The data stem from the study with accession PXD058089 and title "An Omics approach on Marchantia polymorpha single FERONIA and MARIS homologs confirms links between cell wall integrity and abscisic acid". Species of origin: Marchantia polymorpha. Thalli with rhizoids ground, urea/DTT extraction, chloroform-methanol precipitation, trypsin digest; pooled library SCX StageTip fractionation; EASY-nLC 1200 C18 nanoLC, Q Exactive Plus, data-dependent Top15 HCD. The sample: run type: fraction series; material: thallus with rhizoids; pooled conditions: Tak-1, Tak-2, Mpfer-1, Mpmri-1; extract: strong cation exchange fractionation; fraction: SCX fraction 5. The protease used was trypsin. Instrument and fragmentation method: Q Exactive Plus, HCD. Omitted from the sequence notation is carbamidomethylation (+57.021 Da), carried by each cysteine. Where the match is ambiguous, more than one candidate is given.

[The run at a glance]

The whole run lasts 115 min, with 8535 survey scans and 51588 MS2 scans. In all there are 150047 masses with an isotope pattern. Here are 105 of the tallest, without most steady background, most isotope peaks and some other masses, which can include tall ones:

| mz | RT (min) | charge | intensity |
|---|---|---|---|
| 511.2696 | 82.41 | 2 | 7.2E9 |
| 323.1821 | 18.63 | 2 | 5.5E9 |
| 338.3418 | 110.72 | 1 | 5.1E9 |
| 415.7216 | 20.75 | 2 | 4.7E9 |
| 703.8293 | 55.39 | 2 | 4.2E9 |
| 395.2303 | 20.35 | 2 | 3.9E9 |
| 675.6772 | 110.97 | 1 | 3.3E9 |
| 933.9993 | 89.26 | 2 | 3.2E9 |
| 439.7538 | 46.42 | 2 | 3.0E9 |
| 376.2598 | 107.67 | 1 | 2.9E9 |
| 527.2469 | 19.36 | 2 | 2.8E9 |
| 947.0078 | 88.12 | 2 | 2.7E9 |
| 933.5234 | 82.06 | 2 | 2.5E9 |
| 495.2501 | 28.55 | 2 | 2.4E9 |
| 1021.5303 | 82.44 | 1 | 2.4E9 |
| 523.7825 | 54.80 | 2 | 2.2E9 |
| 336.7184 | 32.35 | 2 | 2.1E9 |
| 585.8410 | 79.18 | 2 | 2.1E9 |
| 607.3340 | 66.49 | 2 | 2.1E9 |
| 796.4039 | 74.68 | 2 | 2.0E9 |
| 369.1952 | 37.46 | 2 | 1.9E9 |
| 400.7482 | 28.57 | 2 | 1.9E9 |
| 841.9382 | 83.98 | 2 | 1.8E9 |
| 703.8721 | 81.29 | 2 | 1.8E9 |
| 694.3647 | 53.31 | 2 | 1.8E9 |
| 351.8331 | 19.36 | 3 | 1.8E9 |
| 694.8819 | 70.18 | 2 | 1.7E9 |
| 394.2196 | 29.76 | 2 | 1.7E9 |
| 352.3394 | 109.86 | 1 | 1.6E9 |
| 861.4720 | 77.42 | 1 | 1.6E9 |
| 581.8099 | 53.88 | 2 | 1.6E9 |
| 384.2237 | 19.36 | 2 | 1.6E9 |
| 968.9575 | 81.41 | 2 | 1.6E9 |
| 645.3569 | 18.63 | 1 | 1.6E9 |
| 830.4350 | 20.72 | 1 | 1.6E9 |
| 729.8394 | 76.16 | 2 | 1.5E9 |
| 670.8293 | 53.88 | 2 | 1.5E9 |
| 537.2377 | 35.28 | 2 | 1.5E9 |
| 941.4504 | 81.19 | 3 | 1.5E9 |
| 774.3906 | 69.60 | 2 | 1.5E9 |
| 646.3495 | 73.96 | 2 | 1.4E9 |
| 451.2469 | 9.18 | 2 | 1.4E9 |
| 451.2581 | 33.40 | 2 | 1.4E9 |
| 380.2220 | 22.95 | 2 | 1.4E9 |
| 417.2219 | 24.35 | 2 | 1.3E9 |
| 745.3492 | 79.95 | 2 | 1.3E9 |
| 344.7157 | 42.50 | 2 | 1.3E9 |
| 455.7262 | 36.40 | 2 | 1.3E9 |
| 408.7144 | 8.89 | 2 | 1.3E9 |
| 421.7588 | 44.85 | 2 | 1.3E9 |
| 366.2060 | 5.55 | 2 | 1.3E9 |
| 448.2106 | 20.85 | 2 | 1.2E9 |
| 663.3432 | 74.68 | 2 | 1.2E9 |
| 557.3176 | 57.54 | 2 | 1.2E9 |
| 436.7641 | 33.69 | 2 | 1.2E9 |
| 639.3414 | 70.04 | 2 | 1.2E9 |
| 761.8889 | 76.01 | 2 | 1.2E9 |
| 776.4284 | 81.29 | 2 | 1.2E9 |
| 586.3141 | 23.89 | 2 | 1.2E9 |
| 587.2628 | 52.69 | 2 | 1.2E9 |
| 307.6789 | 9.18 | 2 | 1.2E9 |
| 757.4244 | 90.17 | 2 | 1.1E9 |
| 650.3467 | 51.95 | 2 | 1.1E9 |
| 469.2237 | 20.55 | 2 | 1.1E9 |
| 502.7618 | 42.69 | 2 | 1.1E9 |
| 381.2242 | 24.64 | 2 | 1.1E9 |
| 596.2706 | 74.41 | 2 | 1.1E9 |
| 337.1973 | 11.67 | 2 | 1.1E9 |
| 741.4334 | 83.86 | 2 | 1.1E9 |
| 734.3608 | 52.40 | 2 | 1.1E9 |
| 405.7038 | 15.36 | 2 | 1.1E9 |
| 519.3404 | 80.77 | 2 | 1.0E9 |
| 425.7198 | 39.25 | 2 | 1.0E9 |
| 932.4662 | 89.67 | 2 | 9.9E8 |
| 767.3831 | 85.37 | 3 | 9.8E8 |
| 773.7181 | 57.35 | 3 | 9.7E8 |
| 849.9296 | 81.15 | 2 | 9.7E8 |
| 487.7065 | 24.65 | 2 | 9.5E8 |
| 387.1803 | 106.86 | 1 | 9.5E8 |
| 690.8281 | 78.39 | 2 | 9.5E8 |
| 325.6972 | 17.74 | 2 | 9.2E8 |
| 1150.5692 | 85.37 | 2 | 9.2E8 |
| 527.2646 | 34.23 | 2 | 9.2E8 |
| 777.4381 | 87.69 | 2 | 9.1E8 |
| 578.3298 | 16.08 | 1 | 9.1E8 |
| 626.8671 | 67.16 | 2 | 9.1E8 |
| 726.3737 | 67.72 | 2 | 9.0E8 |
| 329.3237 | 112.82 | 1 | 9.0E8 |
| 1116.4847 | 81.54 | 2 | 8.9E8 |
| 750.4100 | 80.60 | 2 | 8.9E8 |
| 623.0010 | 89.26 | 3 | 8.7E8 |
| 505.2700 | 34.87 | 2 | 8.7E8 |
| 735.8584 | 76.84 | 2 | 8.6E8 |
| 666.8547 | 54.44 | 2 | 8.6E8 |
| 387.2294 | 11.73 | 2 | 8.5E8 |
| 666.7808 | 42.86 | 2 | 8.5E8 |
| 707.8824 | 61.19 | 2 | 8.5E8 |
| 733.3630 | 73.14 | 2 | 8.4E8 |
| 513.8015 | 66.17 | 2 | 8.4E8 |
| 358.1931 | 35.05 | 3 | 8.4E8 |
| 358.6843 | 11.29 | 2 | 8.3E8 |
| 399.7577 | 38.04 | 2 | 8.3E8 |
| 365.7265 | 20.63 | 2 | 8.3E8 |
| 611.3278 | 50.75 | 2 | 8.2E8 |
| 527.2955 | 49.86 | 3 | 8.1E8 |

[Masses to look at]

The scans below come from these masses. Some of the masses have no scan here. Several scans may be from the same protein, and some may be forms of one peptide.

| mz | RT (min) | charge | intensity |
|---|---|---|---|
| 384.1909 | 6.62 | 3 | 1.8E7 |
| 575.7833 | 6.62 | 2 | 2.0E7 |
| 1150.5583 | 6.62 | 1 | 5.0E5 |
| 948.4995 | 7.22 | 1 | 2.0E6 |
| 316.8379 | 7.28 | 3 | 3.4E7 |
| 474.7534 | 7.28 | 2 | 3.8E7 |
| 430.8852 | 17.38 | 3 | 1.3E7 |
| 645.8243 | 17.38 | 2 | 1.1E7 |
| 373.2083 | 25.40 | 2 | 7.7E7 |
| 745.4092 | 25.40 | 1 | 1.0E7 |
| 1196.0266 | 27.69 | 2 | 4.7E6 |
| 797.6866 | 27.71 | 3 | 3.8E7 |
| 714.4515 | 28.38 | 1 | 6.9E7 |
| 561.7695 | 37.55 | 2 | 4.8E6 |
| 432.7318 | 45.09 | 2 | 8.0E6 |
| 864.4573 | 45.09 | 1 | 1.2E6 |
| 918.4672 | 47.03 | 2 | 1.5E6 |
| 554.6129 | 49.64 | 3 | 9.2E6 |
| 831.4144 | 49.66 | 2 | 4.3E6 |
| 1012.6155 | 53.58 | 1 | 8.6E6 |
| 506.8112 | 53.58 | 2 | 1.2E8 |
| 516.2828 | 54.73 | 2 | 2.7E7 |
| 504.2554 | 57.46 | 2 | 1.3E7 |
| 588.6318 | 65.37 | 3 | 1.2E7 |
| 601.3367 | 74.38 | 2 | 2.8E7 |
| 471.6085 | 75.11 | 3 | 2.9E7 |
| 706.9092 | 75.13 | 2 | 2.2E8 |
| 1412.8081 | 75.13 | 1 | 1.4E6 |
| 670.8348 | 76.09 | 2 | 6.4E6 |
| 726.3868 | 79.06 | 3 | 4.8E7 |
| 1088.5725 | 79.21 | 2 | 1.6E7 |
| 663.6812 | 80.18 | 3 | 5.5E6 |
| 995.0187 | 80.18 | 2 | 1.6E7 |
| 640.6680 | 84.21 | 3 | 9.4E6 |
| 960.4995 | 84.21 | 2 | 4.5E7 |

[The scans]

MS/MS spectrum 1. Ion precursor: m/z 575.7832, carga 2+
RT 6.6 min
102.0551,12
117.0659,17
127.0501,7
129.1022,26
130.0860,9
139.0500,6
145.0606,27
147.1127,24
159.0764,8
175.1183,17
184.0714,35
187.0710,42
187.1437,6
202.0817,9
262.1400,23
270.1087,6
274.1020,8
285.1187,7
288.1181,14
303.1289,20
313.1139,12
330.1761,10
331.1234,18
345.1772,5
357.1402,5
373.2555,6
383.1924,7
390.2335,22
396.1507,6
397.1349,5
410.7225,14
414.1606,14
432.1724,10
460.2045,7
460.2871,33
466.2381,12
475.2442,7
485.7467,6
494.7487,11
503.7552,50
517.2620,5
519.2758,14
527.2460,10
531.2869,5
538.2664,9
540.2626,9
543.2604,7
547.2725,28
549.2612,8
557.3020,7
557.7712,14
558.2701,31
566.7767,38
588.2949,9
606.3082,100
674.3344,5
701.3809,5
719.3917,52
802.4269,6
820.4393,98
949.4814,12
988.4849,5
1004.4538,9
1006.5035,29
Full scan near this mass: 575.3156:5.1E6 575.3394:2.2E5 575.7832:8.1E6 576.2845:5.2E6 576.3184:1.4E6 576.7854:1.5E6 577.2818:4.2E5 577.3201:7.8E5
Top hit: GSGETISEKDK, almost certain, 99%
From: Uncharacterized protein (Mp_5g00390, A0AAF6BDF6)
Fragment ions: 102.0551 (imm E) | 117.0659 (a2) | 127.0501 (b2-H2O) | 129.1022 (y1-H2O) | 130.0860 (y1-NH3) | 145.0606 (b2) | 147.1127 (y1) | 159.0764 (GE-CO internal) | 184.0714 (b3-H2O) | 187.0710 (GE internal) | 202.0817 (b3) | 262.1400 (y2) | 270.1087 (GET-H2O internal) | 274.1020 (SGE internal) | 288.1181 (GET internal) | 303.1289 (a4) | 313.1139 (b4-H2O) | 331.1234 (b4) | 345.1772 (SEK internal) | 390.2335 (y3) | 410.7225 (y7++) | 414.1606 (b5-H2O) | 432.1724 (b5) | 460.2045 (SEKD internal) | 466.2381 (y8-H2O++) | 475.2442 (y8++) | 494.7487 (y9-H2O++) | 503.7552 (y9++) | 519.2758 (y4) | 527.2460 (b6-H2O) | 538.2664 (y10-H2O++) | 547.2725 (y10++) | 566.7767 (prec-H2O++) | 588.2949 (y5-H2O) | 606.3082 (y5) | 701.3809 (y6-H2O) | 719.3917 (y6) | 802.4269 (y7-H2O) | 820.4393 (y7) | 949.4814 (y8) | 988.4849 (y9-H2O) | 1004.4538 (b10) | 1006.5035 (y9)

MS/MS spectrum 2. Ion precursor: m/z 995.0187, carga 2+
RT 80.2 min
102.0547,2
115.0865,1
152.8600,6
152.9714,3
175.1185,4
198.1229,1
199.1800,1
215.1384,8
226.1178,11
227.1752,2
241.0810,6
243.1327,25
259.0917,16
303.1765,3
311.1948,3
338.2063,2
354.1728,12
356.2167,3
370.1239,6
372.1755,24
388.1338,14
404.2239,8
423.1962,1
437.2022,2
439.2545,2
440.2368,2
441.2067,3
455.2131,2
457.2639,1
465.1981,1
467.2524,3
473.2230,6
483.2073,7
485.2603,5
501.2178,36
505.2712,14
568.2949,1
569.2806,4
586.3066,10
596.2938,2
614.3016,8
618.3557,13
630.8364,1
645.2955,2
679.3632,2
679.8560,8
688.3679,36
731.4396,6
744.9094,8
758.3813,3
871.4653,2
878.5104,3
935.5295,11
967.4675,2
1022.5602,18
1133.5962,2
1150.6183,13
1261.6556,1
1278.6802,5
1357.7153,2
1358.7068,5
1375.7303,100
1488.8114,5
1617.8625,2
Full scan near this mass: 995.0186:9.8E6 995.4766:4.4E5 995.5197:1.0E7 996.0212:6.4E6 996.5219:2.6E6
Top hit: IEEELPQQSGFILTTQR, almost certain, 99%
From: EF-hand domain-containing protein (AXG93_4201s1330, A0A176WD80)
Fragment ions: 102.0547 (imm E) | 175.1185 (y1) | 198.1229 (PQ-CO internal) | 199.1800 (IL-CO internal) | 215.1384 (a2) | 226.1178 (PQ internal) | 227.1752 (IL internal) | 241.0810 (EE-H2O internal) | 243.1327 (b2) | 259.0917 (EE internal) | 303.1765 (y2) | 370.1239 (EEE-H2O internal) | 372.1755 (b3) | 388.1338 (EEE internal) | 404.2239 (y3) | 441.2067 (PQQS internal) | 473.2230 (a4) | 483.2073 (b4-H2O) | 501.2178 (b4) | 505.2712 (y4) | 586.3066 (a5) | 596.2938 (b5-H2O) | 614.3016 (b5) | 618.3557 (y5) | 630.8364 (y11-H2O++) | 645.2955 (PQQSGF internal) | 679.3632 (y12-H2O++) | 679.8560 (y12-NH3++) | 688.3679 (y12++) | 731.4396 (y6) | 744.9094 (y13++) | 878.5104 (y7) | 935.5295 (y8) | 967.4675 (b8) | 1022.5602 (y9) | 1133.5962 (y10-NH3) | 1150.6183 (y10) | 1261.6556 (y11-NH3) | 1278.6802 (y11) | 1357.7153 (y12-H2O) | 1358.7068 (y12-NH3) | 1375.7303 (y12) | 1488.8114 (y13) | 1617.8625 (y14)

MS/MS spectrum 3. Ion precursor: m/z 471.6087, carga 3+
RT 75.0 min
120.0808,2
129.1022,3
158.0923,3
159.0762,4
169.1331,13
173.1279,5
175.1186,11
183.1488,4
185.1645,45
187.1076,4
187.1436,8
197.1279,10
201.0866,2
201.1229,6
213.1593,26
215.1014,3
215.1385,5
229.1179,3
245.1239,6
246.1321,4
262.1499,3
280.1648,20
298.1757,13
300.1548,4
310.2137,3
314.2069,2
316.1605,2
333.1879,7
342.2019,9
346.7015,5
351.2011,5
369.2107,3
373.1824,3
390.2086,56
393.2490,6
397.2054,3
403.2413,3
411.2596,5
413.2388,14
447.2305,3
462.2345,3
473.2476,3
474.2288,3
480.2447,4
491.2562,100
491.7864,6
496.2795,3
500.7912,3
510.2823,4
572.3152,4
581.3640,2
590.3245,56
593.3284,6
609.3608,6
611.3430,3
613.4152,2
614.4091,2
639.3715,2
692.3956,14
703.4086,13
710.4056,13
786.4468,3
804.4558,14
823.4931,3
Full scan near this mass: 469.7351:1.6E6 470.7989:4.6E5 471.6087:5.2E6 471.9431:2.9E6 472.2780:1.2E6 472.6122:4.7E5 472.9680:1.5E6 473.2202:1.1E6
Top hit: LVEAPVTIVTGASR, almost certain, 99%
From: 3-oxoacyl-[acyl-carrier-protein] reductase (AXG93_1593s1770, A0A176WM52)
Fragment ions: 158.0923 (y1-NH3) | 159.0762 (TG internal) | 169.1331 (PV-CO internal) | 173.1279 (VT-CO internal) | 175.1186 (y1) | 185.1645 (a2) | 187.1436 (TI-CO internal) | 197.1279 (PV internal) | 201.0866 (EA internal) | 201.1229 (VT internal) | 213.1593 (b2) | 215.1385 (TI internal) | 229.1179 (VE internal) | 245.1239 (y2-NH3) | 246.1321 (y5++) | 262.1499 (y2) | 280.1648 (PVT-H2O internal) | 298.1757 (PVT internal) | 300.1548 (VEA internal) | 314.2069 (a3) | 316.1605 (y3-NH3) | 333.1879 (y3) | 342.2019 (b3) | 369.2107 (APVT internal) | 373.1824 (y4-NH3) | 390.2086 (y4) | 397.2054 (VEAP internal) | 411.2596 (PVTI internal) | 413.2388 (b4) | 473.2476 (y5-H2O) | 474.2288 (y5-NH3) | 491.2562 (y5) | 491.7864 (y10-H2O++) | 500.7912 (y10++) | 572.3152 (y6-H2O) | 581.3640 (a6) | 590.3245 (y6) | 609.3608 (b6) | 692.3956 (b7-H2O) | 703.4086 (y7) | 710.4056 (b7) | 786.4468 (y8-H2O) | 804.4558 (y8) | 823.4931 (b8)

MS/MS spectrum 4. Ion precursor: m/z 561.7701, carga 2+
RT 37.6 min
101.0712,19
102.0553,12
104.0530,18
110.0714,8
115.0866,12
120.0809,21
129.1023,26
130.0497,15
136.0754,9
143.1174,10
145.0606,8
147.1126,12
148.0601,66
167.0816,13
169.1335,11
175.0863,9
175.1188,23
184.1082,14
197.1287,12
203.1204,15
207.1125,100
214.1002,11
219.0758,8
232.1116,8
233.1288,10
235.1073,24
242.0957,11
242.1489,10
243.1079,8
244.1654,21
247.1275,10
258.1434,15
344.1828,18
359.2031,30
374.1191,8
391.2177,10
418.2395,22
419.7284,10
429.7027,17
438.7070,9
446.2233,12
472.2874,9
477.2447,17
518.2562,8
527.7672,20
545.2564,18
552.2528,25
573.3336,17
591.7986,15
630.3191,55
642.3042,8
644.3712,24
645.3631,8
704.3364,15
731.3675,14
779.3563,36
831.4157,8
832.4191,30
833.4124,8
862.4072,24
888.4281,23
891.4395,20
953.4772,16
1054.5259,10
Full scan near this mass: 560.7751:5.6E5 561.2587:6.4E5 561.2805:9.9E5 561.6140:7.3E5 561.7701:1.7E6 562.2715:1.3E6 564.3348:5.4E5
Top hit: SFTEKDAPVE, almost certain, 99%
From: EF-hand domain-containing protein (AXG93_4201s1330, A0A176WD80)
Fragment ions: 102.0553 (imm E) | 120.0809 (imm F) | 130.0497 (y1-H2O) | 148.0601 (y1) | 207.1125 (a2) | 235.1073 (b2) | 247.1275 (y2) | 344.1828 (y3) | 429.7027 (b8-H2O++) | 438.7070 (b8++) | 518.2562 (y9++) | 779.3563 (b7) | 888.4281 (y8)

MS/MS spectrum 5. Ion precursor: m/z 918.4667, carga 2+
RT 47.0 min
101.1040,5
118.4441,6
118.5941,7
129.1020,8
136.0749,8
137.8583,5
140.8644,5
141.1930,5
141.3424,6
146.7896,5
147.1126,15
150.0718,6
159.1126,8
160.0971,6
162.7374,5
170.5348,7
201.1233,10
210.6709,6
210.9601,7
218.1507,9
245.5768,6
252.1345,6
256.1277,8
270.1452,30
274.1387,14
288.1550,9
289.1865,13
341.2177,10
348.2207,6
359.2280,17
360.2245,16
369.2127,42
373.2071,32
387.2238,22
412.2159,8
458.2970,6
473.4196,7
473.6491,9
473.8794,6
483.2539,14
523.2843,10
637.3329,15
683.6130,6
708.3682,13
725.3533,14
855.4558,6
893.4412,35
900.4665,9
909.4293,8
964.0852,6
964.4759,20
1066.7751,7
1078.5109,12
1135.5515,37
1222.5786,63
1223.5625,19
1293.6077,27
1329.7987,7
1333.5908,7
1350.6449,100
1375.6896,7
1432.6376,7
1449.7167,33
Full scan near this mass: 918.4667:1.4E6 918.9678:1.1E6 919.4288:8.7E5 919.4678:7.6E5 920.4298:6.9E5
Top hit: ISSVVGASGNAGQANYAAAK, almost certain, 99%
From: 3-oxoacyl-[acyl-carrier-protein] reductase (AXG93_1593s1770, A0A176WM52)
Fragment ions: 129.1020 (y1-H2O) | 136.0749 (imm Y) | 147.1126 (y1) | 201.1233 (b2) | 218.1507 (y2) | 256.1277 (SSV-H2O internal) | 270.1452 (b3-H2O) | 274.1387 (SSV internal) | 288.1550 (b3) | 289.1865 (y3) | 359.2280 (a4) | 360.2245 (y4) | 369.2127 (b4-H2O) | 373.2071 (SSVV internal) | 387.2238 (b4) | 523.2843 (y5) | 637.3329 (y6) | 708.3682 (y7) | 725.3533 (y16++) | 893.4412 (y9) | 964.4759 (y10) | 1078.5109 (y11) | 1135.5515 (y12) | 1222.5786 (y13) | 1293.6077 (y14) | 1333.5908 (y15-NH3) | 1350.6449 (y15) | 1449.7167 (y16)

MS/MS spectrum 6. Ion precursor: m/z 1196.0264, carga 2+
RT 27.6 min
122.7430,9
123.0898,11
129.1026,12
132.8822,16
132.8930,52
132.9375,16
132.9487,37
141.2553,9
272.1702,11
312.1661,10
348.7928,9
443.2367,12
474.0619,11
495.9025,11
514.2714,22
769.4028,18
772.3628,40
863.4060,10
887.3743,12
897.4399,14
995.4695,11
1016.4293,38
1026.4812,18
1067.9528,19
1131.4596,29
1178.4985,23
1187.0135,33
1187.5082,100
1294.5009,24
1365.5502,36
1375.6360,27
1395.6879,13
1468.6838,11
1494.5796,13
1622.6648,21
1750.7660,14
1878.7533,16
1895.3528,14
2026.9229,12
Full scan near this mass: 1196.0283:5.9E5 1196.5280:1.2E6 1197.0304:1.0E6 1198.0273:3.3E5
Top hit: KQQQQQQEAYDEDEEAGGGPR, almost certain, 99%
From: Uncharacterized protein (Mp_5g00390, A0AAF6BDF6)
Fragment ions: 272.1702 (y2) | 312.1661 (y3-NH3) | 443.2367 (y5) | 514.2714 (y6) | 769.4028 (b6) | 772.3628 (y8) | 887.3743 (y9) | 897.4399 (b7) | 1016.4293 (y10) | 1026.4812 (b8) | 1067.9528 (y19++) | 1131.4596 (y11) | 1187.0135 (prec-H2O++) | 1187.5082 (prec-NH3++) | 1294.5009 (y12) | 1365.5502 (y13) | 1375.6360 (b11) | 1494.5796 (y14) | 1622.6648 (y15) | 1878.7533 (y17)

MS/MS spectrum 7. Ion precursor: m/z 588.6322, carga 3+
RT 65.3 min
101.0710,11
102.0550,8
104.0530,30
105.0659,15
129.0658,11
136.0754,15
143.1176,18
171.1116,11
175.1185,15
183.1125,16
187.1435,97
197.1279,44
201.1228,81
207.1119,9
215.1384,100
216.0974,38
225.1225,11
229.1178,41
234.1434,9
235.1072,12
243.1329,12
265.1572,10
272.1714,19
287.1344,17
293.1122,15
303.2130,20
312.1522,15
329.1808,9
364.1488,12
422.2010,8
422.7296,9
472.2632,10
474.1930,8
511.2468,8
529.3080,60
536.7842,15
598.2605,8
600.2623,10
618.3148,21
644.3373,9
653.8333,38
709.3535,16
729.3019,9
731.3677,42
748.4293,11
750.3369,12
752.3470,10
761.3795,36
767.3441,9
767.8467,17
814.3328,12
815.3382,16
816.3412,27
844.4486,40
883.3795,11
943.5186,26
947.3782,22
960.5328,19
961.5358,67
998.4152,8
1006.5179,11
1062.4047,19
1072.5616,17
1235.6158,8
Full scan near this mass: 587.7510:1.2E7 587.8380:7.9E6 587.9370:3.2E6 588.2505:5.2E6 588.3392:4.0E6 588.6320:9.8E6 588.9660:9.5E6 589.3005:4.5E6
Top hit: EISQAYEVLSDPEKR, almost certain, 99%
From: Uncharacterized protein (Mp_5g00390, A0AAF6BDF6)
Fragment ions: 101.0710 (imm Q) | 102.0550 (a1) | 136.0754 (imm Y) | 175.1185 (y1) | 183.1125 (IS-H2O internal) | 201.1228 (IS internal) | 207.1119 (AY-CO internal) | 215.1384 (a2) | 216.0974 (SQ internal) | 225.1225 (b2-H2O) | 229.1178 (EV internal) | 235.1072 (AY internal) | 243.1329 (b2) | 265.1572 (y4++) | 287.1344 (SQA internal) | 293.1122 (YE internal) | 303.2130 (y2) | 312.1522 (b3-H2O) | 329.1808 (ISQ internal) | 364.1488 (AYE internal) | 422.7296 (y7++) | 472.2632 (y8++) | 511.2468 (b5-H2O) | 529.3080 (y4) | 536.7842 (y9++) | 618.3148 (y10++) | 644.3373 (y5) | 653.8333 (y11++) | 709.3535 (y12-NH3++) | 731.3677 (y6) | 761.3795 (y13++) | 844.4486 (y7) | 943.5186 (y8) | 1072.5616 (y9) | 1235.6158 (y10)

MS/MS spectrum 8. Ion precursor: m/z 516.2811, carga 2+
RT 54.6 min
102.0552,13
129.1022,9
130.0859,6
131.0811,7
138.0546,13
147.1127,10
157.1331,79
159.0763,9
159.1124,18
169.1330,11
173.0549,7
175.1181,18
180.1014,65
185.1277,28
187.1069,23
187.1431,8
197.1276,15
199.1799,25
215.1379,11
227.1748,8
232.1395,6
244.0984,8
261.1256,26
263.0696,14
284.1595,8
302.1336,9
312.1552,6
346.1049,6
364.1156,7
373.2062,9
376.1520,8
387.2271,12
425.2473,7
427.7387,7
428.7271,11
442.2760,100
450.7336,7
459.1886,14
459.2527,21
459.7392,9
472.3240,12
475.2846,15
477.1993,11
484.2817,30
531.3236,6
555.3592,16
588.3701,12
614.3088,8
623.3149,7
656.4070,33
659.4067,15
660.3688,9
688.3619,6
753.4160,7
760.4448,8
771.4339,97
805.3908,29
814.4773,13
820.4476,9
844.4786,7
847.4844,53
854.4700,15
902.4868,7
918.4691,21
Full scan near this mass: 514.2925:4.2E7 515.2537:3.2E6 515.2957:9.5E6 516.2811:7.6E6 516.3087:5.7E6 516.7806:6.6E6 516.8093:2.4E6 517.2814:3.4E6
Top hit: IM[Oxidation]DTIPLGR, almost certain, 99%
From: 3-oxoacyl-[acyl-carrier-protein] reductase (AXG93_1593s1770, A0A176WM52)
Fragment ions: 175.1181 (y1) | 197.1276 (b2-CH4SO) | 232.1395 (y2) | 261.1256 (b2) | 312.1552 (b3-CH4SO) | 346.1049 (M[Oxidation]DT-H2O internal) | 364.1156 (M[Oxidation]DT internal) | 376.1520 (b3) | 425.2473 (y4-NH3) | 427.7387 (y8-CH4SO++) | 442.2760 (y4) | 450.7336 (y8-H2O++) | 459.1886 (b4-H2O) | 459.7392 (y8++) | 477.1993 (b4) | 484.2817 (prec-CH4SO++) | 555.3592 (y5) | 656.4070 (y6) | 753.4160 (y7-H2O) | 771.4339 (y7) | 854.4700 (y8-CH4SO) | 918.4691 (y8)

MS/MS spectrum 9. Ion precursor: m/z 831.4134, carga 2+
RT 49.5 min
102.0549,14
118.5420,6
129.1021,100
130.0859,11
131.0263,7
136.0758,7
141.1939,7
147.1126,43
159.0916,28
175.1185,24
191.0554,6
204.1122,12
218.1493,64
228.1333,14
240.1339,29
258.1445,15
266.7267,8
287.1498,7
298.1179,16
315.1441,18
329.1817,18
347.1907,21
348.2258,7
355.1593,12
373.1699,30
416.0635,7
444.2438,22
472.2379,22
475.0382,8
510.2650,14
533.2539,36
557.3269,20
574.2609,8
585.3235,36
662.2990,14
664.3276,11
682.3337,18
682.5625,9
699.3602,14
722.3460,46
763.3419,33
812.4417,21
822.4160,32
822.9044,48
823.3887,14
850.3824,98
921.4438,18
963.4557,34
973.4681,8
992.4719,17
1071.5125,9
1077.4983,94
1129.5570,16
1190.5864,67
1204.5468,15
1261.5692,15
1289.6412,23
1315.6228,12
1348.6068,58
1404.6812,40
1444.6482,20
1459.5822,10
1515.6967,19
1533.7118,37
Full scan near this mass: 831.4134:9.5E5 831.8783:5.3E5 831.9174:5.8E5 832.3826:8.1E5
Top hit: KEDVLNLSTEGEEAK, almost certain, 99%
From: EF-hand domain-containing protein (AXG93_4201s1330, A0A176WD80)
Fragment ions: 102.0549 (imm E) | 129.1021 (y1-H2O) | 130.0859 (y1-NH3) | 147.1126 (y1) | 218.1493 (y2) | 228.1333 (LN internal) | 240.1339 (b2-H2O) | 258.1445 (b2) | 329.1817 (y3-H2O) | 347.1907 (y3) | 355.1593 (b3-H2O) | 373.1699 (b3) | 444.2438 (a4) | 472.2379 (b4) | 533.2539 (y5) | 557.3269 (a5) | 585.3235 (b5) | 662.2990 (y6) | 682.3337 (b6-NH3) | 699.3602 (b6) | 763.3419 (y7) | 812.4417 (b7) | 822.4160 (prec-H2O++) | 822.9044 (prec-NH3++) | 850.3824 (y8) | 963.4557 (y9) | 1077.4983 (y10) | 1129.5570 (b10) | 1190.5864 (y11) | 1289.6412 (y12) | 1315.6228 (b12) | 1404.6812 (y13) | 1444.6482 (b13) | 1515.6967 (b14) | 1533.7118 (y14)

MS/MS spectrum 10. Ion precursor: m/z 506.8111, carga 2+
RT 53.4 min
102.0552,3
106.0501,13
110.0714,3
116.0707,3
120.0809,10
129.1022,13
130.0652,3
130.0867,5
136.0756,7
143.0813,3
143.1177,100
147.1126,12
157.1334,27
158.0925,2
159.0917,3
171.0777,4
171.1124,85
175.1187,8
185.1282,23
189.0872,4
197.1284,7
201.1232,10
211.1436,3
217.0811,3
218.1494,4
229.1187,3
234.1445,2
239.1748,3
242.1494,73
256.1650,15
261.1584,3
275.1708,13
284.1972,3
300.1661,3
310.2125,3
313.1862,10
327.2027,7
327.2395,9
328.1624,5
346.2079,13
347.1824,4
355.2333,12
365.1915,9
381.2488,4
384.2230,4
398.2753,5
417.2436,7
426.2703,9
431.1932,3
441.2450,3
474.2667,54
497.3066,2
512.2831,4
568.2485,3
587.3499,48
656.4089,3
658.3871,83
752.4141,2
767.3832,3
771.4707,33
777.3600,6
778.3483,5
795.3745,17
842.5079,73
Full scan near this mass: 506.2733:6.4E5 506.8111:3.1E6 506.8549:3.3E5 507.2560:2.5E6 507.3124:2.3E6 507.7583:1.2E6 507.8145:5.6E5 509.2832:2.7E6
Top hit: AVALALGAAGAK, almost certain, 99%
From: 3-oxoacyl-[acyl-carrier-protein] reductase (AXG93_1593s1770, A0A176WM52)
Fragment ions: 129.1022 (y1-H2O) | 130.0867 (y1-NH3) | 143.0813 (AA internal) | 143.1177 (a2) | 147.1126 (y1) | 157.1334 (AL-CO internal) | 171.1124 (b2) | 185.1282 (AL internal) | 201.1232 (y2-NH3) | 218.1494 (y2) | 242.1494 (b3) | 256.1650 (ALA internal) | 275.1708 (y3) | 284.1972 (VAL internal) | 313.1862 (ALGA internal) | 327.2395 (a4) | 346.2079 (y4) | 355.2333 (b4) | 398.2753 (a5) | 417.2436 (y5) | 426.2703 (b5) | 474.2667 (y6) | 587.3499 (y7) | 658.3871 (y8) | 771.4707 (y9) | 842.5079 (y10)

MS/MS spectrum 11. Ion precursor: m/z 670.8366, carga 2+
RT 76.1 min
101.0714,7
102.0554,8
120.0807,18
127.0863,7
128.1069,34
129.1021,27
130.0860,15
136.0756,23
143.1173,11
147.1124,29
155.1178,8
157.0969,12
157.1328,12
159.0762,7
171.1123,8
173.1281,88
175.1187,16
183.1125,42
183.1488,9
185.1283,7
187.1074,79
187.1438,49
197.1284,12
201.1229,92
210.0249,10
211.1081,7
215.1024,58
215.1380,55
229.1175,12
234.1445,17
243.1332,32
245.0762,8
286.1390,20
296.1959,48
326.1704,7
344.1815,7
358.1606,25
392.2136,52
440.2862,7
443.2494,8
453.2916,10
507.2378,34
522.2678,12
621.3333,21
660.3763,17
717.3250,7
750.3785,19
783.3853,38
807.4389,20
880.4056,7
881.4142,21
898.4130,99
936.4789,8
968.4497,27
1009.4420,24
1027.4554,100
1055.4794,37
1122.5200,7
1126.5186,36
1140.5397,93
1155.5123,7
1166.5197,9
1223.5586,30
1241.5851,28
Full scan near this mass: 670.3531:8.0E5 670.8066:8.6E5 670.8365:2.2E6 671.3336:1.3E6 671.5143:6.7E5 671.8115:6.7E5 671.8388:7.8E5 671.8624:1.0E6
Top hit: VTLEDLYN[Deamidated]GTSK, highly likely, 90%
From: Uncharacterized protein (Mp_5g00390, A0AAF6BDF6)
Fragment ions: 102.0554 (imm E) | 129.1021 (y1-H2O) | 130.0860 (y1-NH3) | 136.0756 (imm Y) | 147.1124 (y1) | 159.0762 (GT internal) | 173.1281 (a2) | 183.1125 (b2-H2O) | 187.1438 (TL-CO internal) | 197.1284 (TL-H2O internal) | 201.1229 (b2) | 215.1380 (TL internal) | 229.1175 (DL internal) | 234.1445 (y2) | 243.1332 (LE internal) | 245.0762 (ED internal) | 296.1959 (b3-H2O) | 326.1704 (TLE-H2O internal) | 344.1815 (TLE internal) | 358.1606 (LED internal) | 392.2136 (y4) | 443.2494 (b4) | 507.2378 (y5) | 783.3853 (y7) | 880.4056 (y8-H2O) | 898.4130 (y8) | 1009.4420 (y9-H2O) | 1027.4554 (y9) | 1122.5200 (y10-H2O) | 1140.5397 (y10) | 1241.5851 (y11)

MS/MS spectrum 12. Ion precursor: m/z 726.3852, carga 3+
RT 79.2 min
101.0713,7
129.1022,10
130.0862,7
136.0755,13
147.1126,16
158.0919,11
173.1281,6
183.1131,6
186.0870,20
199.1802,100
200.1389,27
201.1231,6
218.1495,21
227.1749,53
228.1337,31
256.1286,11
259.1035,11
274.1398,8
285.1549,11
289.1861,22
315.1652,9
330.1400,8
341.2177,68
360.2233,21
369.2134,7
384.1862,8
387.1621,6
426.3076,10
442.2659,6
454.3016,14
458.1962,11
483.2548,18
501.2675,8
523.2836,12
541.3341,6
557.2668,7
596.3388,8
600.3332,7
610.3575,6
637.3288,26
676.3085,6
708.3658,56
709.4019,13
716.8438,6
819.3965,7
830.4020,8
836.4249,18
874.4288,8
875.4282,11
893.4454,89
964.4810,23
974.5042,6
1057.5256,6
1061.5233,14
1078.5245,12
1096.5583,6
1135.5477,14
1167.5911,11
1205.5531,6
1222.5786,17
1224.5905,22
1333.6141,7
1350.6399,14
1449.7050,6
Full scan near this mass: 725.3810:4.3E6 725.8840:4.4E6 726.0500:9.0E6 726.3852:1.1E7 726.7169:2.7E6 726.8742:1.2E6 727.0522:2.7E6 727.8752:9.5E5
Top hit: IINISSVVGASGNAGQANYAAAK at M+1, almost certain, 99%
From: 3-oxoacyl-[acyl-carrier-protein] reductase (AXG93_1593s1770, A0A176WM52)
Fragment ions: 101.0713 (imm Q) | 129.1022 (y1-H2O) | 130.0862 (y1-NH3) | 136.0755 (imm Y) | 147.1126 (y1) | 158.0919 (NA-CO internal) | 186.0870 (NA internal) | 199.1802 (a2) | 200.1389 (y2-H2O) | 201.1231 (y2-NH3) | 218.1495 (y2) | 227.1749 (b2) | 228.1337 (IN internal) | 256.1286 (SSV-H2O internal) | 259.1035 (SGN internal) | 274.1398 (SSV internal) | 289.1861 (y3) | 315.1652 (NIS internal) | 330.1400 (ASGN internal) | 341.2177 (b3) | 360.2233 (y4) | 426.3076 (a4) | 454.3016 (b4) | 523.2836 (y5) | 541.3341 (b5) | 610.3575 (b6-H2O) | 637.3288 (y6) | 708.3658 (y7) | 716.8438 (y16-NH3++) | 819.3965 (y8-NH3) | 836.4249 (y8) | 893.4454 (y9) | 964.4810 (y10) | 1078.5245 (y11) | 1135.5477 (y12) | 1205.5531 (y13-NH3) | 1222.5786 (y13) | 1333.6141 (y15-NH3) | 1350.6399 (y15) | 1449.7050 (y16)

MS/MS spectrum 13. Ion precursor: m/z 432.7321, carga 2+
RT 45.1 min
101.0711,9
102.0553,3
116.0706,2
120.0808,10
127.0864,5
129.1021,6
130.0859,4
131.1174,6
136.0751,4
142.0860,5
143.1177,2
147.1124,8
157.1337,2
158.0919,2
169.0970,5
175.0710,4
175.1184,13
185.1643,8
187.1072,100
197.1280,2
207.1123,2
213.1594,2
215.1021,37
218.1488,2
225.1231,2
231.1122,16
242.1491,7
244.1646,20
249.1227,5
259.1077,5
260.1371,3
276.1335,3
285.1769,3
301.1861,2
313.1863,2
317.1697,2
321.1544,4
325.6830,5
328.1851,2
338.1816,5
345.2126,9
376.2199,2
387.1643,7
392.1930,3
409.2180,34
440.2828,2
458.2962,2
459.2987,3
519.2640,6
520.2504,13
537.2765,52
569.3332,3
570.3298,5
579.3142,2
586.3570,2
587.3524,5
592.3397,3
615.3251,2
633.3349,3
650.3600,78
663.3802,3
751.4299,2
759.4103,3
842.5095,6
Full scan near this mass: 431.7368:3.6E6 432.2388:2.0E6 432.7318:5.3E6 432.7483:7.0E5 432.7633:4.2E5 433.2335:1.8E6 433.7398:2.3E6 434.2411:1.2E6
Top hit: DVLQAYR, almost certain, 99%
From: EF-hand domain-containing protein (AXG93_4201s1330, A0A176WD80)
Fragment ions: 101.0711 (imm Q) | 136.0751 (imm Y) | 158.0919 (y1-NH3) | 175.1184 (y1) | 185.1643 (VL-CO internal) | 187.1072 (a2) | 213.1594 (VL internal) | 215.1021 (b2) | 242.1491 (LQ internal) | 313.1863 (LQA internal) | 317.1697 (y5-NH3++) | 321.1544 (y2-NH3) | 325.6830 (y5++) | 328.1851 (b3) | 338.1816 (y2) | 392.1930 (y3-NH3) | 409.2180 (y3) | 519.2640 (y4-H2O) | 520.2504 (y4-NH3) | 537.2765 (y4) | 633.3349 (y5-NH3) | 650.3600 (y5)

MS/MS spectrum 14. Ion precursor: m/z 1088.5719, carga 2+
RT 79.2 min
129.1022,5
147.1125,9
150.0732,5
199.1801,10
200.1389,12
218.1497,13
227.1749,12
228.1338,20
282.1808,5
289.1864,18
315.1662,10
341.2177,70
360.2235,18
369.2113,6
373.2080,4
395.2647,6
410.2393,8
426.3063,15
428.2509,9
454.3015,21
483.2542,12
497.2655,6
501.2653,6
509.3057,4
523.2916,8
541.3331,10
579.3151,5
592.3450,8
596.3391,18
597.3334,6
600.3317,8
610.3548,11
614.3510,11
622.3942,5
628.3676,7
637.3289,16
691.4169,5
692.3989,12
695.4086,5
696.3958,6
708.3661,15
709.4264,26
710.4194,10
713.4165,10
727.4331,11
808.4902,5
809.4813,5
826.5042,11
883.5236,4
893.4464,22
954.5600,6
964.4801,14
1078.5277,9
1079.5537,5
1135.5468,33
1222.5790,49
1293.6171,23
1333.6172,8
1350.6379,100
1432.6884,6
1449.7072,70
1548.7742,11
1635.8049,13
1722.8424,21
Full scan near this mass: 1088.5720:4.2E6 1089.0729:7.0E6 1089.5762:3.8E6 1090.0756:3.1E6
Compared with scan 5, the neutral mass is about 340.21 Da heavier. Shared peaks include that scan's y9, y10, y11, y12, y13, y14, y15 and y16. Shifted by that mass: scan 5's b2 to 541.3331 (b5 here), b3 to 628.3676 (b6 here), b4 to 727.4331 (b7 here).
Top hit: IINISSVVGASGNAGQANYAAAK, almost certain, 99%
From: 3-oxoacyl-[acyl-carrier-protein] reductase (AXG93_1593s1770, A0A176WM52)
Fragment ions: 129.1022 (y1-H2O) | 147.1125 (y1) | 199.1801 (a2) | 200.1389 (y2-H2O) | 218.1497 (y2) | 227.1749 (b2) | 228.1338 (IN internal) | 289.1864 (y3) | 315.1662 (NIS internal) | 341.2177 (b3) | 360.2235 (y4) | 373.2080 (SSVV internal) | 426.3063 (a4) | 428.2509 (INIS internal) | 454.3015 (b4) | 523.2916 (y5) | 541.3331 (b5) | 610.3548 (b6-H2O) | 628.3676 (b6) | 637.3289 (y6) | 708.3661 (y7) | 709.4264 (b7-H2O) | 727.4331 (b7) | 808.4902 (b8-H2O) | 809.4813 (b8-NH3) | 826.5042 (b8) | 883.5236 (b9) | 893.4464 (y9) | 954.5600 (b10) | 964.4801 (y10) | 1078.5277 (y11) | 1135.5468 (y12) | 1222.5790 (y13) | 1293.6171 (y14) | 1333.6172 (y15-NH3) | 1350.6379 (y15) | 1432.6884 (y16-NH3) | 1449.7072 (y16) | 1548.7742 (y17) | 1635.8049 (y18) | 1722.8424 (y19)

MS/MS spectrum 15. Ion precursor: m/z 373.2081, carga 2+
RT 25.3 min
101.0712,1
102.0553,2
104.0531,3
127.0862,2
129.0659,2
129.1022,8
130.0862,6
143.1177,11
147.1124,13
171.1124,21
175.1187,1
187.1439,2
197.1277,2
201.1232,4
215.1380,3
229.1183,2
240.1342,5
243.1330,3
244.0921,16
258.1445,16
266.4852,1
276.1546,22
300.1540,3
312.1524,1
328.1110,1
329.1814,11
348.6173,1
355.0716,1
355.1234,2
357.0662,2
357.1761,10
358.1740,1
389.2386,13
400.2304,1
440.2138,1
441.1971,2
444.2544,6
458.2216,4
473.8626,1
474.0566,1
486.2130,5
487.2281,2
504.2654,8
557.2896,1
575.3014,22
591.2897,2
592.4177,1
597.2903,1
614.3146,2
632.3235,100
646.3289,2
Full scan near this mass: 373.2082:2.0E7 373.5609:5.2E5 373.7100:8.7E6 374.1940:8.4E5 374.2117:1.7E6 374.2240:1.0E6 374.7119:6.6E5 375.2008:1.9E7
Top hit: LGADIEK, almost certain, 99%
From: 3-oxoacyl-[acyl-carrier-protein] reductase (AXG93_1593s1770, A0A176WM52)
Fragment ions: 101.0712 (GA-CO internal) | 102.0553 (imm E) | 129.0659 (GA internal) | 129.1022 (y1-H2O) | 130.0862 (y1-NH3) | 143.1177 (a2) | 147.1124 (y1) | 171.1124 (b2) | 201.1232 (DI-CO internal) | 215.1380 (IE-CO internal) | 229.1183 (DI internal) | 243.1330 (IE internal) | 244.0921 (GAD internal) | 258.1445 (y2-H2O) | 276.1546 (y2) | 300.1540 (ADI internal) | 329.1814 (a4) | 357.1761 (b4) | 389.2386 (y3) | 504.2654 (y4) | 557.2896 (y5-H2O) | 575.3014 (y5) | 614.3146 (y6-H2O) | 632.3235 (y6)

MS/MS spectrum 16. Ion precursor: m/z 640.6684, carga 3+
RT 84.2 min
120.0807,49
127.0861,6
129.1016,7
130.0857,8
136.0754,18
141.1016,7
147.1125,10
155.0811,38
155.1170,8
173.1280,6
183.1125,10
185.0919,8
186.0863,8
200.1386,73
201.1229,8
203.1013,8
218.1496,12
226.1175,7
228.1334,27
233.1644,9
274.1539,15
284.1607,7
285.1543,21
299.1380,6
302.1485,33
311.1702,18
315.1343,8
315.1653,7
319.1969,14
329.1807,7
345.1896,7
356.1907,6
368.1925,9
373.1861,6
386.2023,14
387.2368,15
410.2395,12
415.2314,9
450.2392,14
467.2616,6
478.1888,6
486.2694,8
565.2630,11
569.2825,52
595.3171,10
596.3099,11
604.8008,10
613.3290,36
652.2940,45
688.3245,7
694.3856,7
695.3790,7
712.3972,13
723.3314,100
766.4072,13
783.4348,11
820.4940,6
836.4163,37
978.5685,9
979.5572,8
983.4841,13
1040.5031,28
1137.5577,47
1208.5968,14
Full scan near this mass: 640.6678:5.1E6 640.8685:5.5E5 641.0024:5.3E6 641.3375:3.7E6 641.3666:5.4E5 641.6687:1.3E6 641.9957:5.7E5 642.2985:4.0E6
Top hit: NITVNAVAPGFIASDMTAK, almost certain, 99%
From: 3-oxoacyl-[acyl-carrier-protein] reductase (AXG93_1593s1770, A0A176WM52)
Fragment ions: 120.0807 (imm F) | 127.0861 (PG-CO internal) | 129.1016 (y1-H2O) | 130.0857 (y1-NH3) | 147.1125 (y1) | 155.0811 (PG internal) | 186.0863 (NA internal) | 200.1386 (a2) | 201.1229 (y2-NH3) | 218.1496 (y2) | 226.1175 (APG internal) | 228.1334 (b2) | 285.1543 (VNA internal) | 302.1485 (PGF internal) | 311.1702 (b3-H2O) | 315.1653 (TVN internal) | 319.1969 (y3) | 329.1807 (b3) | 356.1907 (NAVA internal) | 373.1861 (APGF internal) | 386.2023 (TVNA internal) | 410.2395 (b4-H2O) | 415.2314 (PGFI internal) | 450.2392 (y4) | 486.2694 (PGFIA internal) | 565.2630 (y5) | 569.2825 (y11++) | 595.3171 (b6-H2O) | 604.8008 (y12++) | 613.3290 (b6) | 652.2940 (y6) | 694.3856 (b7-H2O) | 712.3972 (b7) | 723.3314 (y7) | 766.4072 (b8-NH3) | 783.4348 (b8) | 836.4163 (y8) | 983.4841 (y9) | 1040.5031 (y10) | 1137.5577 (y11) | 1208.5968 (y12)

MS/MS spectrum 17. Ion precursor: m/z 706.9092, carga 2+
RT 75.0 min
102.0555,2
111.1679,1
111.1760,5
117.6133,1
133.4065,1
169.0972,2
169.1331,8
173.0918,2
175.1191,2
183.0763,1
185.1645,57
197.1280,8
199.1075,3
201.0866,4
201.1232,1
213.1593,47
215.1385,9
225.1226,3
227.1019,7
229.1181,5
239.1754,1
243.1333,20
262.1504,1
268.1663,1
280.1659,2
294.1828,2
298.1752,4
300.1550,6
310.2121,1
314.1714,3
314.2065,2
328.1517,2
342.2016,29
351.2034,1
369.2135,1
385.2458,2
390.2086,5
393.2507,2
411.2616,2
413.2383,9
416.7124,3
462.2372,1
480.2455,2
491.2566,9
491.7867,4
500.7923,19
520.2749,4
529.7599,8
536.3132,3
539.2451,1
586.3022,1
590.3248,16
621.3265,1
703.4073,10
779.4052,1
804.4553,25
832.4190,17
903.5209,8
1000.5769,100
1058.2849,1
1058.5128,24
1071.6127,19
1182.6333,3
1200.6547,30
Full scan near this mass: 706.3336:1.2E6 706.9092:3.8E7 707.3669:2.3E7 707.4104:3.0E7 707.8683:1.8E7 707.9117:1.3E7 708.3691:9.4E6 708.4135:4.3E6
Same neutral mass as scan 3, at another charge and at about the same time. Recurring here: that scan's y1, y2, y4, y5, y6, y7, y8 and y10++.
Top hit: LVEAPVTIVTGASR, almost certain, 99%
From: 3-oxoacyl-[acyl-carrier-protein] reductase (AXG93_1593s1770, A0A176WM52)
Fragment ions: 102.0555 (imm E) | 169.0972 (AP internal) | 169.1331 (PV-CO internal) | 173.0918 (EA-CO internal) | 175.1191 (y1) | 183.0763 (EA-H2O internal) | 185.1645 (a2) | 197.1280 (PV internal) | 201.0866 (EA internal) | 201.1232 (VT internal) | 213.1593 (b2) | 215.1385 (TI internal) | 229.1181 (VE internal) | 262.1504 (y2) | 268.1663 (APV internal) | 280.1659 (PVT-H2O internal) | 298.1752 (PVT internal) | 300.1550 (VEA internal) | 314.2065 (a3) | 342.2016 (b3) | 369.2135 (APVT internal) | 385.2458 (a4) | 390.2086 (y4) | 411.2616 (PVTI internal) | 413.2383 (b4) | 491.2566 (y5) | 491.7867 (y10-H2O++) | 500.7923 (y10++) | 536.3132 (y11++) | 590.3248 (y6) | 703.4073 (y7) | 804.4553 (y8) | 903.5209 (y9) | 1000.5769 (y10) | 1071.6127 (y11) | 1200.6547 (y12)

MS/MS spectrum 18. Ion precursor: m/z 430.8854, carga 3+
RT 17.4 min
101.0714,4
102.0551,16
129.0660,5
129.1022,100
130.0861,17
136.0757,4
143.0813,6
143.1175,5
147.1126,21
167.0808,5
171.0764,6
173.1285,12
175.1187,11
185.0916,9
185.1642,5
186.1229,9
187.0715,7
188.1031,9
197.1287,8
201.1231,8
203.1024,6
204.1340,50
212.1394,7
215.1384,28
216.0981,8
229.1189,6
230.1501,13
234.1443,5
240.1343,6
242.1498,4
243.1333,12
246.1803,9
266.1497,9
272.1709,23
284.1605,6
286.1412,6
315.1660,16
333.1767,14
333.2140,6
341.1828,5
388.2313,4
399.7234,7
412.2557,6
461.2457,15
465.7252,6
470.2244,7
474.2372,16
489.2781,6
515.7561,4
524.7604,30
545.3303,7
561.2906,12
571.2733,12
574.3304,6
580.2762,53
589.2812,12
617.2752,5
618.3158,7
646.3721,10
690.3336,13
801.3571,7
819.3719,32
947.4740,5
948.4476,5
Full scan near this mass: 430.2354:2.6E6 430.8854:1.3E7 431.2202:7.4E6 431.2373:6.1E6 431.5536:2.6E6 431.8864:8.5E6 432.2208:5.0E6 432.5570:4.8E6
Top hit: IETKEEEVEGK, almost certain, 99%
From: EF-hand domain-containing protein (AXG93_4201s1330, A0A176WD80)
Fragment ions: 102.0551 (imm E) | 129.1022 (y1-H2O) | 130.0861 (y1-NH3) | 147.1126 (y1) | 186.1229 (y2-H2O) | 187.0715 (EG internal) | 201.1231 (EV-CO internal) | 204.1340 (y2) | 212.1394 (TK-H2O internal) | 215.1384 (a2) | 229.1189 (EV internal) | 230.1501 (TK internal) | 243.1333 (b2) | 286.1412 (VEG internal) | 315.1660 (y3-H2O) | 333.1767 (y3) | 465.7252 (y8-NH3++) | 474.2372 (y8++) | 515.7561 (y9-H2O++) | 524.7604 (y9++) | 561.2906 (y5) | 580.2762 (y10-H2O++) | 589.2812 (y10++) | 690.3336 (y6) | 801.3571 (y7-H2O) | 819.3719 (y7) | 947.4740 (y8)

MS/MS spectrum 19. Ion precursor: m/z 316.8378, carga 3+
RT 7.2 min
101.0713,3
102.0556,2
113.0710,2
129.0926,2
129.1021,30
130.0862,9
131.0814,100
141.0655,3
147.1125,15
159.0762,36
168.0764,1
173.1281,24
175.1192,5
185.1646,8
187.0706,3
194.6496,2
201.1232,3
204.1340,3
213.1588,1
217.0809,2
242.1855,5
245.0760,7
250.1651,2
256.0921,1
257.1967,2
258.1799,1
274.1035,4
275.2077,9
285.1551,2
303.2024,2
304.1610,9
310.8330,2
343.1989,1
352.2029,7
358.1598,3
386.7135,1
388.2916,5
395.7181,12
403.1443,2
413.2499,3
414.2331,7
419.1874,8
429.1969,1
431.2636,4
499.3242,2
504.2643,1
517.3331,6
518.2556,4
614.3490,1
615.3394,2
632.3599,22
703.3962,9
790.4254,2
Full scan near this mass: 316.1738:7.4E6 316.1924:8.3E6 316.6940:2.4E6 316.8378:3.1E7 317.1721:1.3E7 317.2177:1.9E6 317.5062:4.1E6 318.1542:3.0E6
Top hit: SASADELKK, almost certain, 99%
From: Uncharacterized protein (Mp_5g00390, A0AAF6BDF6)
Fragment ions: 102.0556 (imm E) | 129.1021 (y1-H2O) | 130.0862 (y1-NH3) | 131.0814 (a2) | 141.0655 (b2-H2O) | 147.1125 (y1) | 159.0762 (b2) | 187.0706 (AD internal) | 194.6496 (y3++) | 217.0809 (DE-CO internal) | 242.1855 (LK internal) | 245.0760 (DE internal) | 250.1651 (y4-H2O++) | 256.0921 (SAD-H2O internal) | 257.1967 (y2-H2O) | 258.1799 (y2-NH3) | 274.1035 (SAD internal) | 275.2077 (y2) | 310.8330 (prec-H2O+++) | 343.1989 (y6-H2O++) | 352.2029 (y6++) | 358.1598 (DEL internal) | 386.7135 (y7-H2O++) | 388.2916 (y3) | 395.7181 (y7++) | 403.1443 (SADE internal) | 429.1969 (ADEL internal) | 499.3242 (y4-H2O) | 517.3331 (y4) | 614.3490 (y5-H2O) | 615.3394 (y5-NH3) | 632.3599 (y5) | 703.3962 (y6) | 790.4254 (y7)

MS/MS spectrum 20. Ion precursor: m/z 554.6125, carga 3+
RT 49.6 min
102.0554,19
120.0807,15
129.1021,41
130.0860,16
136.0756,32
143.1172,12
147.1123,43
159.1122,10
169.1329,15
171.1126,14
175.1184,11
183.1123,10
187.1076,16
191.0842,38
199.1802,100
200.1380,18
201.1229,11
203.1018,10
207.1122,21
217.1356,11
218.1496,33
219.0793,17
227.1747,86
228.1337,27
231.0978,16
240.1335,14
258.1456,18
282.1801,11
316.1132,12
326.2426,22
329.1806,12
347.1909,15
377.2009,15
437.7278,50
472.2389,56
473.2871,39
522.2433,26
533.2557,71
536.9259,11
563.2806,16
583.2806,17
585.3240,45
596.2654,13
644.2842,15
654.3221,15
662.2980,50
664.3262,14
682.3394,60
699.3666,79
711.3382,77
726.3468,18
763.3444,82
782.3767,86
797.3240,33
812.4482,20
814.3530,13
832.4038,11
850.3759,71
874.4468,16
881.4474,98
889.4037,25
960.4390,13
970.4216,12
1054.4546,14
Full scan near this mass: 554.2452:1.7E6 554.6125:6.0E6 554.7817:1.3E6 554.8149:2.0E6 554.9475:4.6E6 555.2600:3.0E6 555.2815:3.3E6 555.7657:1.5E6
The same neutral mass as scan 9, in a different charge state and at about the same time. Recurring here: that scan's b7, y1, y2, y3, y5, y6, y7 and y8.
Top hit: KEDVLNLSTEGEEAK, almost certain, 99%
From: EF-hand domain-containing protein (AXG93_4201s1330, A0A176WD80)
Fragment ions: 102.0554 (imm E) | 129.1021 (y1-H2O) | 130.0860 (y1-NH3) | 147.1123 (y1) | 200.1380 (y2-H2O) | 201.1229 (y2-NH3) | 218.1496 (y2) | 240.1335 (b2-H2O) | 258.1456 (b2) | 316.1132 (EGE internal) | 329.1806 (y3-H2O) | 347.1909 (y3) | 472.2389 (b4) | 533.2557 (y5) | 585.3240 (b5) | 644.2842 (y6-H2O) | 662.2980 (y6) | 682.3394 (b6-NH3) | 699.3666 (b6) | 763.3444 (y7) | 812.4482 (b7) | 850.3759 (y8)
Probably mixed in: LIVAGASAYSR, 2+, precursor 554.31. Ions: 175.1184 (y1) | 227.1747 (b2) | 326.2426 (b3) | 583.2806 (y5) | 654.3221 (y6) | 711.3382 (y7) | 782.3767 (y8) | 881.4474 (y9)

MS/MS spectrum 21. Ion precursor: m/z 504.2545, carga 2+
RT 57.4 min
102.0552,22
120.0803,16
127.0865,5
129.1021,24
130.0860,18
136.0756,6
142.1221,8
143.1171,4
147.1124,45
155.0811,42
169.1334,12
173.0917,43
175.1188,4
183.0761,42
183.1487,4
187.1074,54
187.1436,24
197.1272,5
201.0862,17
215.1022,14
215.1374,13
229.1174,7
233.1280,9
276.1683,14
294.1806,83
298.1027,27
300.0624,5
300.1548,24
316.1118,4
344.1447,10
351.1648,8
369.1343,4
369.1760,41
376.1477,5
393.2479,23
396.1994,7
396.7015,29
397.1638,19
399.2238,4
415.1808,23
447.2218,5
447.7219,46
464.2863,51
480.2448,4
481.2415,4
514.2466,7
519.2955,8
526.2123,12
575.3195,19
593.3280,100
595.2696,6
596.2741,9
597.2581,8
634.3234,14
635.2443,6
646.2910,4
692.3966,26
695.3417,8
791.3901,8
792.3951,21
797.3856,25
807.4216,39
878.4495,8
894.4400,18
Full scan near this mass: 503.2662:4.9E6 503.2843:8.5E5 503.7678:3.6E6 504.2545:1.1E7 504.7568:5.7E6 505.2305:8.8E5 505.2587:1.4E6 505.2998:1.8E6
Top hit: EADVEAVFK, almost certain, 99%
From: 3-oxoacyl-[acyl-carrier-protein] reductase (AXG93_1593s1770, A0A176WM52)
Fragment ions: 102.0552 (a1) | 120.0803 (imm F) | 129.1021 (y1-H2O) | 130.0860 (y1-NH3) | 147.1124 (y1) | 173.0917 (a2) | 183.0761 (b2-H2O) | 187.1074 (DV-CO internal) | 201.0862 (b2) | 215.1022 (DV internal) | 229.1174 (VE internal) | 276.1683 (y2-H2O) | 294.1806 (y2) | 298.1027 (b3-H2O) | 300.1548 (VEA internal) | 316.1118 (b3) | 344.1447 (DVE internal) | 393.2479 (y3) | 399.2238 (VEAV internal) | 415.1808 (b4) | 447.2218 (EAVF internal) | 464.2863 (y4) | 526.2123 (b5-H2O) | 575.3195 (y5-H2O) | 593.3280 (y5) | 692.3966 (y6) | 807.4216 (y7) | 878.4495 (y8)
Probably mixed in: IPYDMQIK, 2+, precursor 504.27. Ions: 519.2955 (y4) | 634.3234 (y5) | 797.3856 (y6) | 894.4400 (y7)

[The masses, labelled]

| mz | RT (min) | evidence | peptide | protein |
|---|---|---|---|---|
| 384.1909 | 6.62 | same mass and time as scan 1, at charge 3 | GSGETISEKDK | Uncharacterized protein (A0AAF6BDF6) |
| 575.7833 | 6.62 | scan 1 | GSGETISEKDK | Uncharacterized protein (A0AAF6BDF6) |
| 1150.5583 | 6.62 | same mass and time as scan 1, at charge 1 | GSGETISEKDK | Uncharacterized protein (A0AAF6BDF6) |
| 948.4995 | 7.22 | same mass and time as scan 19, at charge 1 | SASADELKK | Uncharacterized protein (A0AAF6BDF6) |
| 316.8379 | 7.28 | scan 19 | SASADELKK | Uncharacterized protein (A0AAF6BDF6) |
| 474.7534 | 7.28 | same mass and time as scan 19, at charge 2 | SASADELKK | Uncharacterized protein (A0AAF6BDF6) |
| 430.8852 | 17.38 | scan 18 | IETKEEEVEGK | EF-hand domain-containing protein (A0A176WD80) |
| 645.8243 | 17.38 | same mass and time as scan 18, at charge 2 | IETKEEEVEGK | EF-hand domain-containing protein (A0A176WD80) |
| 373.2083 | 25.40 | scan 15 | LGADIEK | 3-oxoacyl-[acyl-carrier-protein] reductase (A0A176WM52) |
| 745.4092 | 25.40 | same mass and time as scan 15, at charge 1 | LGADIEK | 3-oxoacyl-[acyl-carrier-protein] reductase (A0A176WM52) |
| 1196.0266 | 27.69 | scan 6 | KQQQQQQEAYDEDEEAGGGPR | Uncharacterized protein (A0AAF6BDF6) |
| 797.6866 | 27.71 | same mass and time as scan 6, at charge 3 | KQQQQQQEAYDEDEEAGGGPR | Uncharacterized protein (A0AAF6BDF6) |
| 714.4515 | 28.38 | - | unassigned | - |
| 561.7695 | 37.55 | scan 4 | SFTEKDAPVE | EF-hand domain-containing protein (A0A176WD80) |
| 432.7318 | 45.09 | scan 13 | DVLQAYR | EF-hand domain-containing protein (A0A176WD80) |
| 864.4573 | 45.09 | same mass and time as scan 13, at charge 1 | DVLQAYR | EF-hand domain-containing protein (A0A176WD80) |
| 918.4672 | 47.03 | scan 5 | ISSVVGASGNAGQANYAAAK | 3-oxoacyl-[acyl-carrier-protein] reductase (A0A176WM52) |
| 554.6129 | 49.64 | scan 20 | KEDVLNLSTEGEEAK | EF-hand domain-containing protein (A0A176WD80) |
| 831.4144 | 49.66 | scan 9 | KEDVLNLSTEGEEAK | EF-hand domain-containing protein (A0A176WD80) |
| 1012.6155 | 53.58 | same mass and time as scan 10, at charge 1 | AVALALGAAGAK | 3-oxoacyl-[acyl-carrier-protein] reductase (A0A176WM52) |
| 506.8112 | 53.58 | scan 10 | AVALALGAAGAK | 3-oxoacyl-[acyl-carrier-protein] reductase (A0A176WM52) |
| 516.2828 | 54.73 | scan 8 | IM[Oxidation]DTIPLGR | 3-oxoacyl-[acyl-carrier-protein] reductase (A0A176WM52) |
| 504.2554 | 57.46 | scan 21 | EADVEAVFK | 3-oxoacyl-[acyl-carrier-protein] reductase (A0A176WM52) |
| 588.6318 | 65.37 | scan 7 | EISQAYEVLSDPEKR | Uncharacterized protein (A0AAF6BDF6) |
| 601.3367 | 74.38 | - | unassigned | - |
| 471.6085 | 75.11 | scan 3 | LVEAPVTIVTGASR | 3-oxoacyl-[acyl-carrier-protein] reductase (A0A176WM52) |
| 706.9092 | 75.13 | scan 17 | LVEAPVTIVTGASR | 3-oxoacyl-[acyl-carrier-protein] reductase (A0A176WM52) |
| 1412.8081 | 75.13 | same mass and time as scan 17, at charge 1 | LVEAPVTIVTGASR | 3-oxoacyl-[acyl-carrier-protein] reductase (A0A176WM52) |
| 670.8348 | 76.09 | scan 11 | VTLEDLYN[Deamidated]GTSK | Uncharacterized protein (A0AAF6BDF6) |
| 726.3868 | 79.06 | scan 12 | IINISSVVGASGNAGQANYAAAK at M+1 | 3-oxoacyl-[acyl-carrier-protein] reductase (A0A176WM52) |
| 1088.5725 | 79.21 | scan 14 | IINISSVVGASGNAGQANYAAAK | 3-oxoacyl-[acyl-carrier-protein] reductase (A0A176WM52) |
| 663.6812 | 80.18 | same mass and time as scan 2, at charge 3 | IEEELPQQSGFILTTQR | EF-hand domain-containing protein (A0A176WD80) |
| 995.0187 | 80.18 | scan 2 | IEEELPQQSGFILTTQR | EF-hand domain-containing protein (A0A176WD80) |
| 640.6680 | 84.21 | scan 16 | NITVNAVAPGFIASDMTAK | 3-oxoacyl-[acyl-carrier-protein] reductase (A0A176WM52) |
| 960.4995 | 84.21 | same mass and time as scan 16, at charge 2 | NITVNAVAPGFIASDMTAK | 3-oxoacyl-[acyl-carrier-protein] reductase (A0A176WM52) |

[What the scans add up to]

- Scans 1, 6, 7, 11 and 19: 5 peptides of Uncharacterized protein (Mp_5g00390, A0AAF6BDF6). These scans cover residues 23-31, 53-67, 129-140, 198-208 and 395-415 of its 421 residues.
- Scans 2, 4, 9, 13, 18 and 20: 5 peptides of EF-hand domain-containing protein (AXG93_4201s1330, A0A176WD80). These scans cover residues 933-943, 951-967, 1166-1180, 1233-1239 and 1293-1302 of its 1302 residues.
- Scans 3, 5, 8, 10, 12, 14, 15, 16, 17 and 21: 8 peptides of 3-oxoacyl-[acyl-carrier-protein] reductase (AXG93_1593s1770, A0A176WM52). These scans cover residues 96-109, 114-125, 161-169, 231-253, 271-296 and 298-306 of its 343 residues.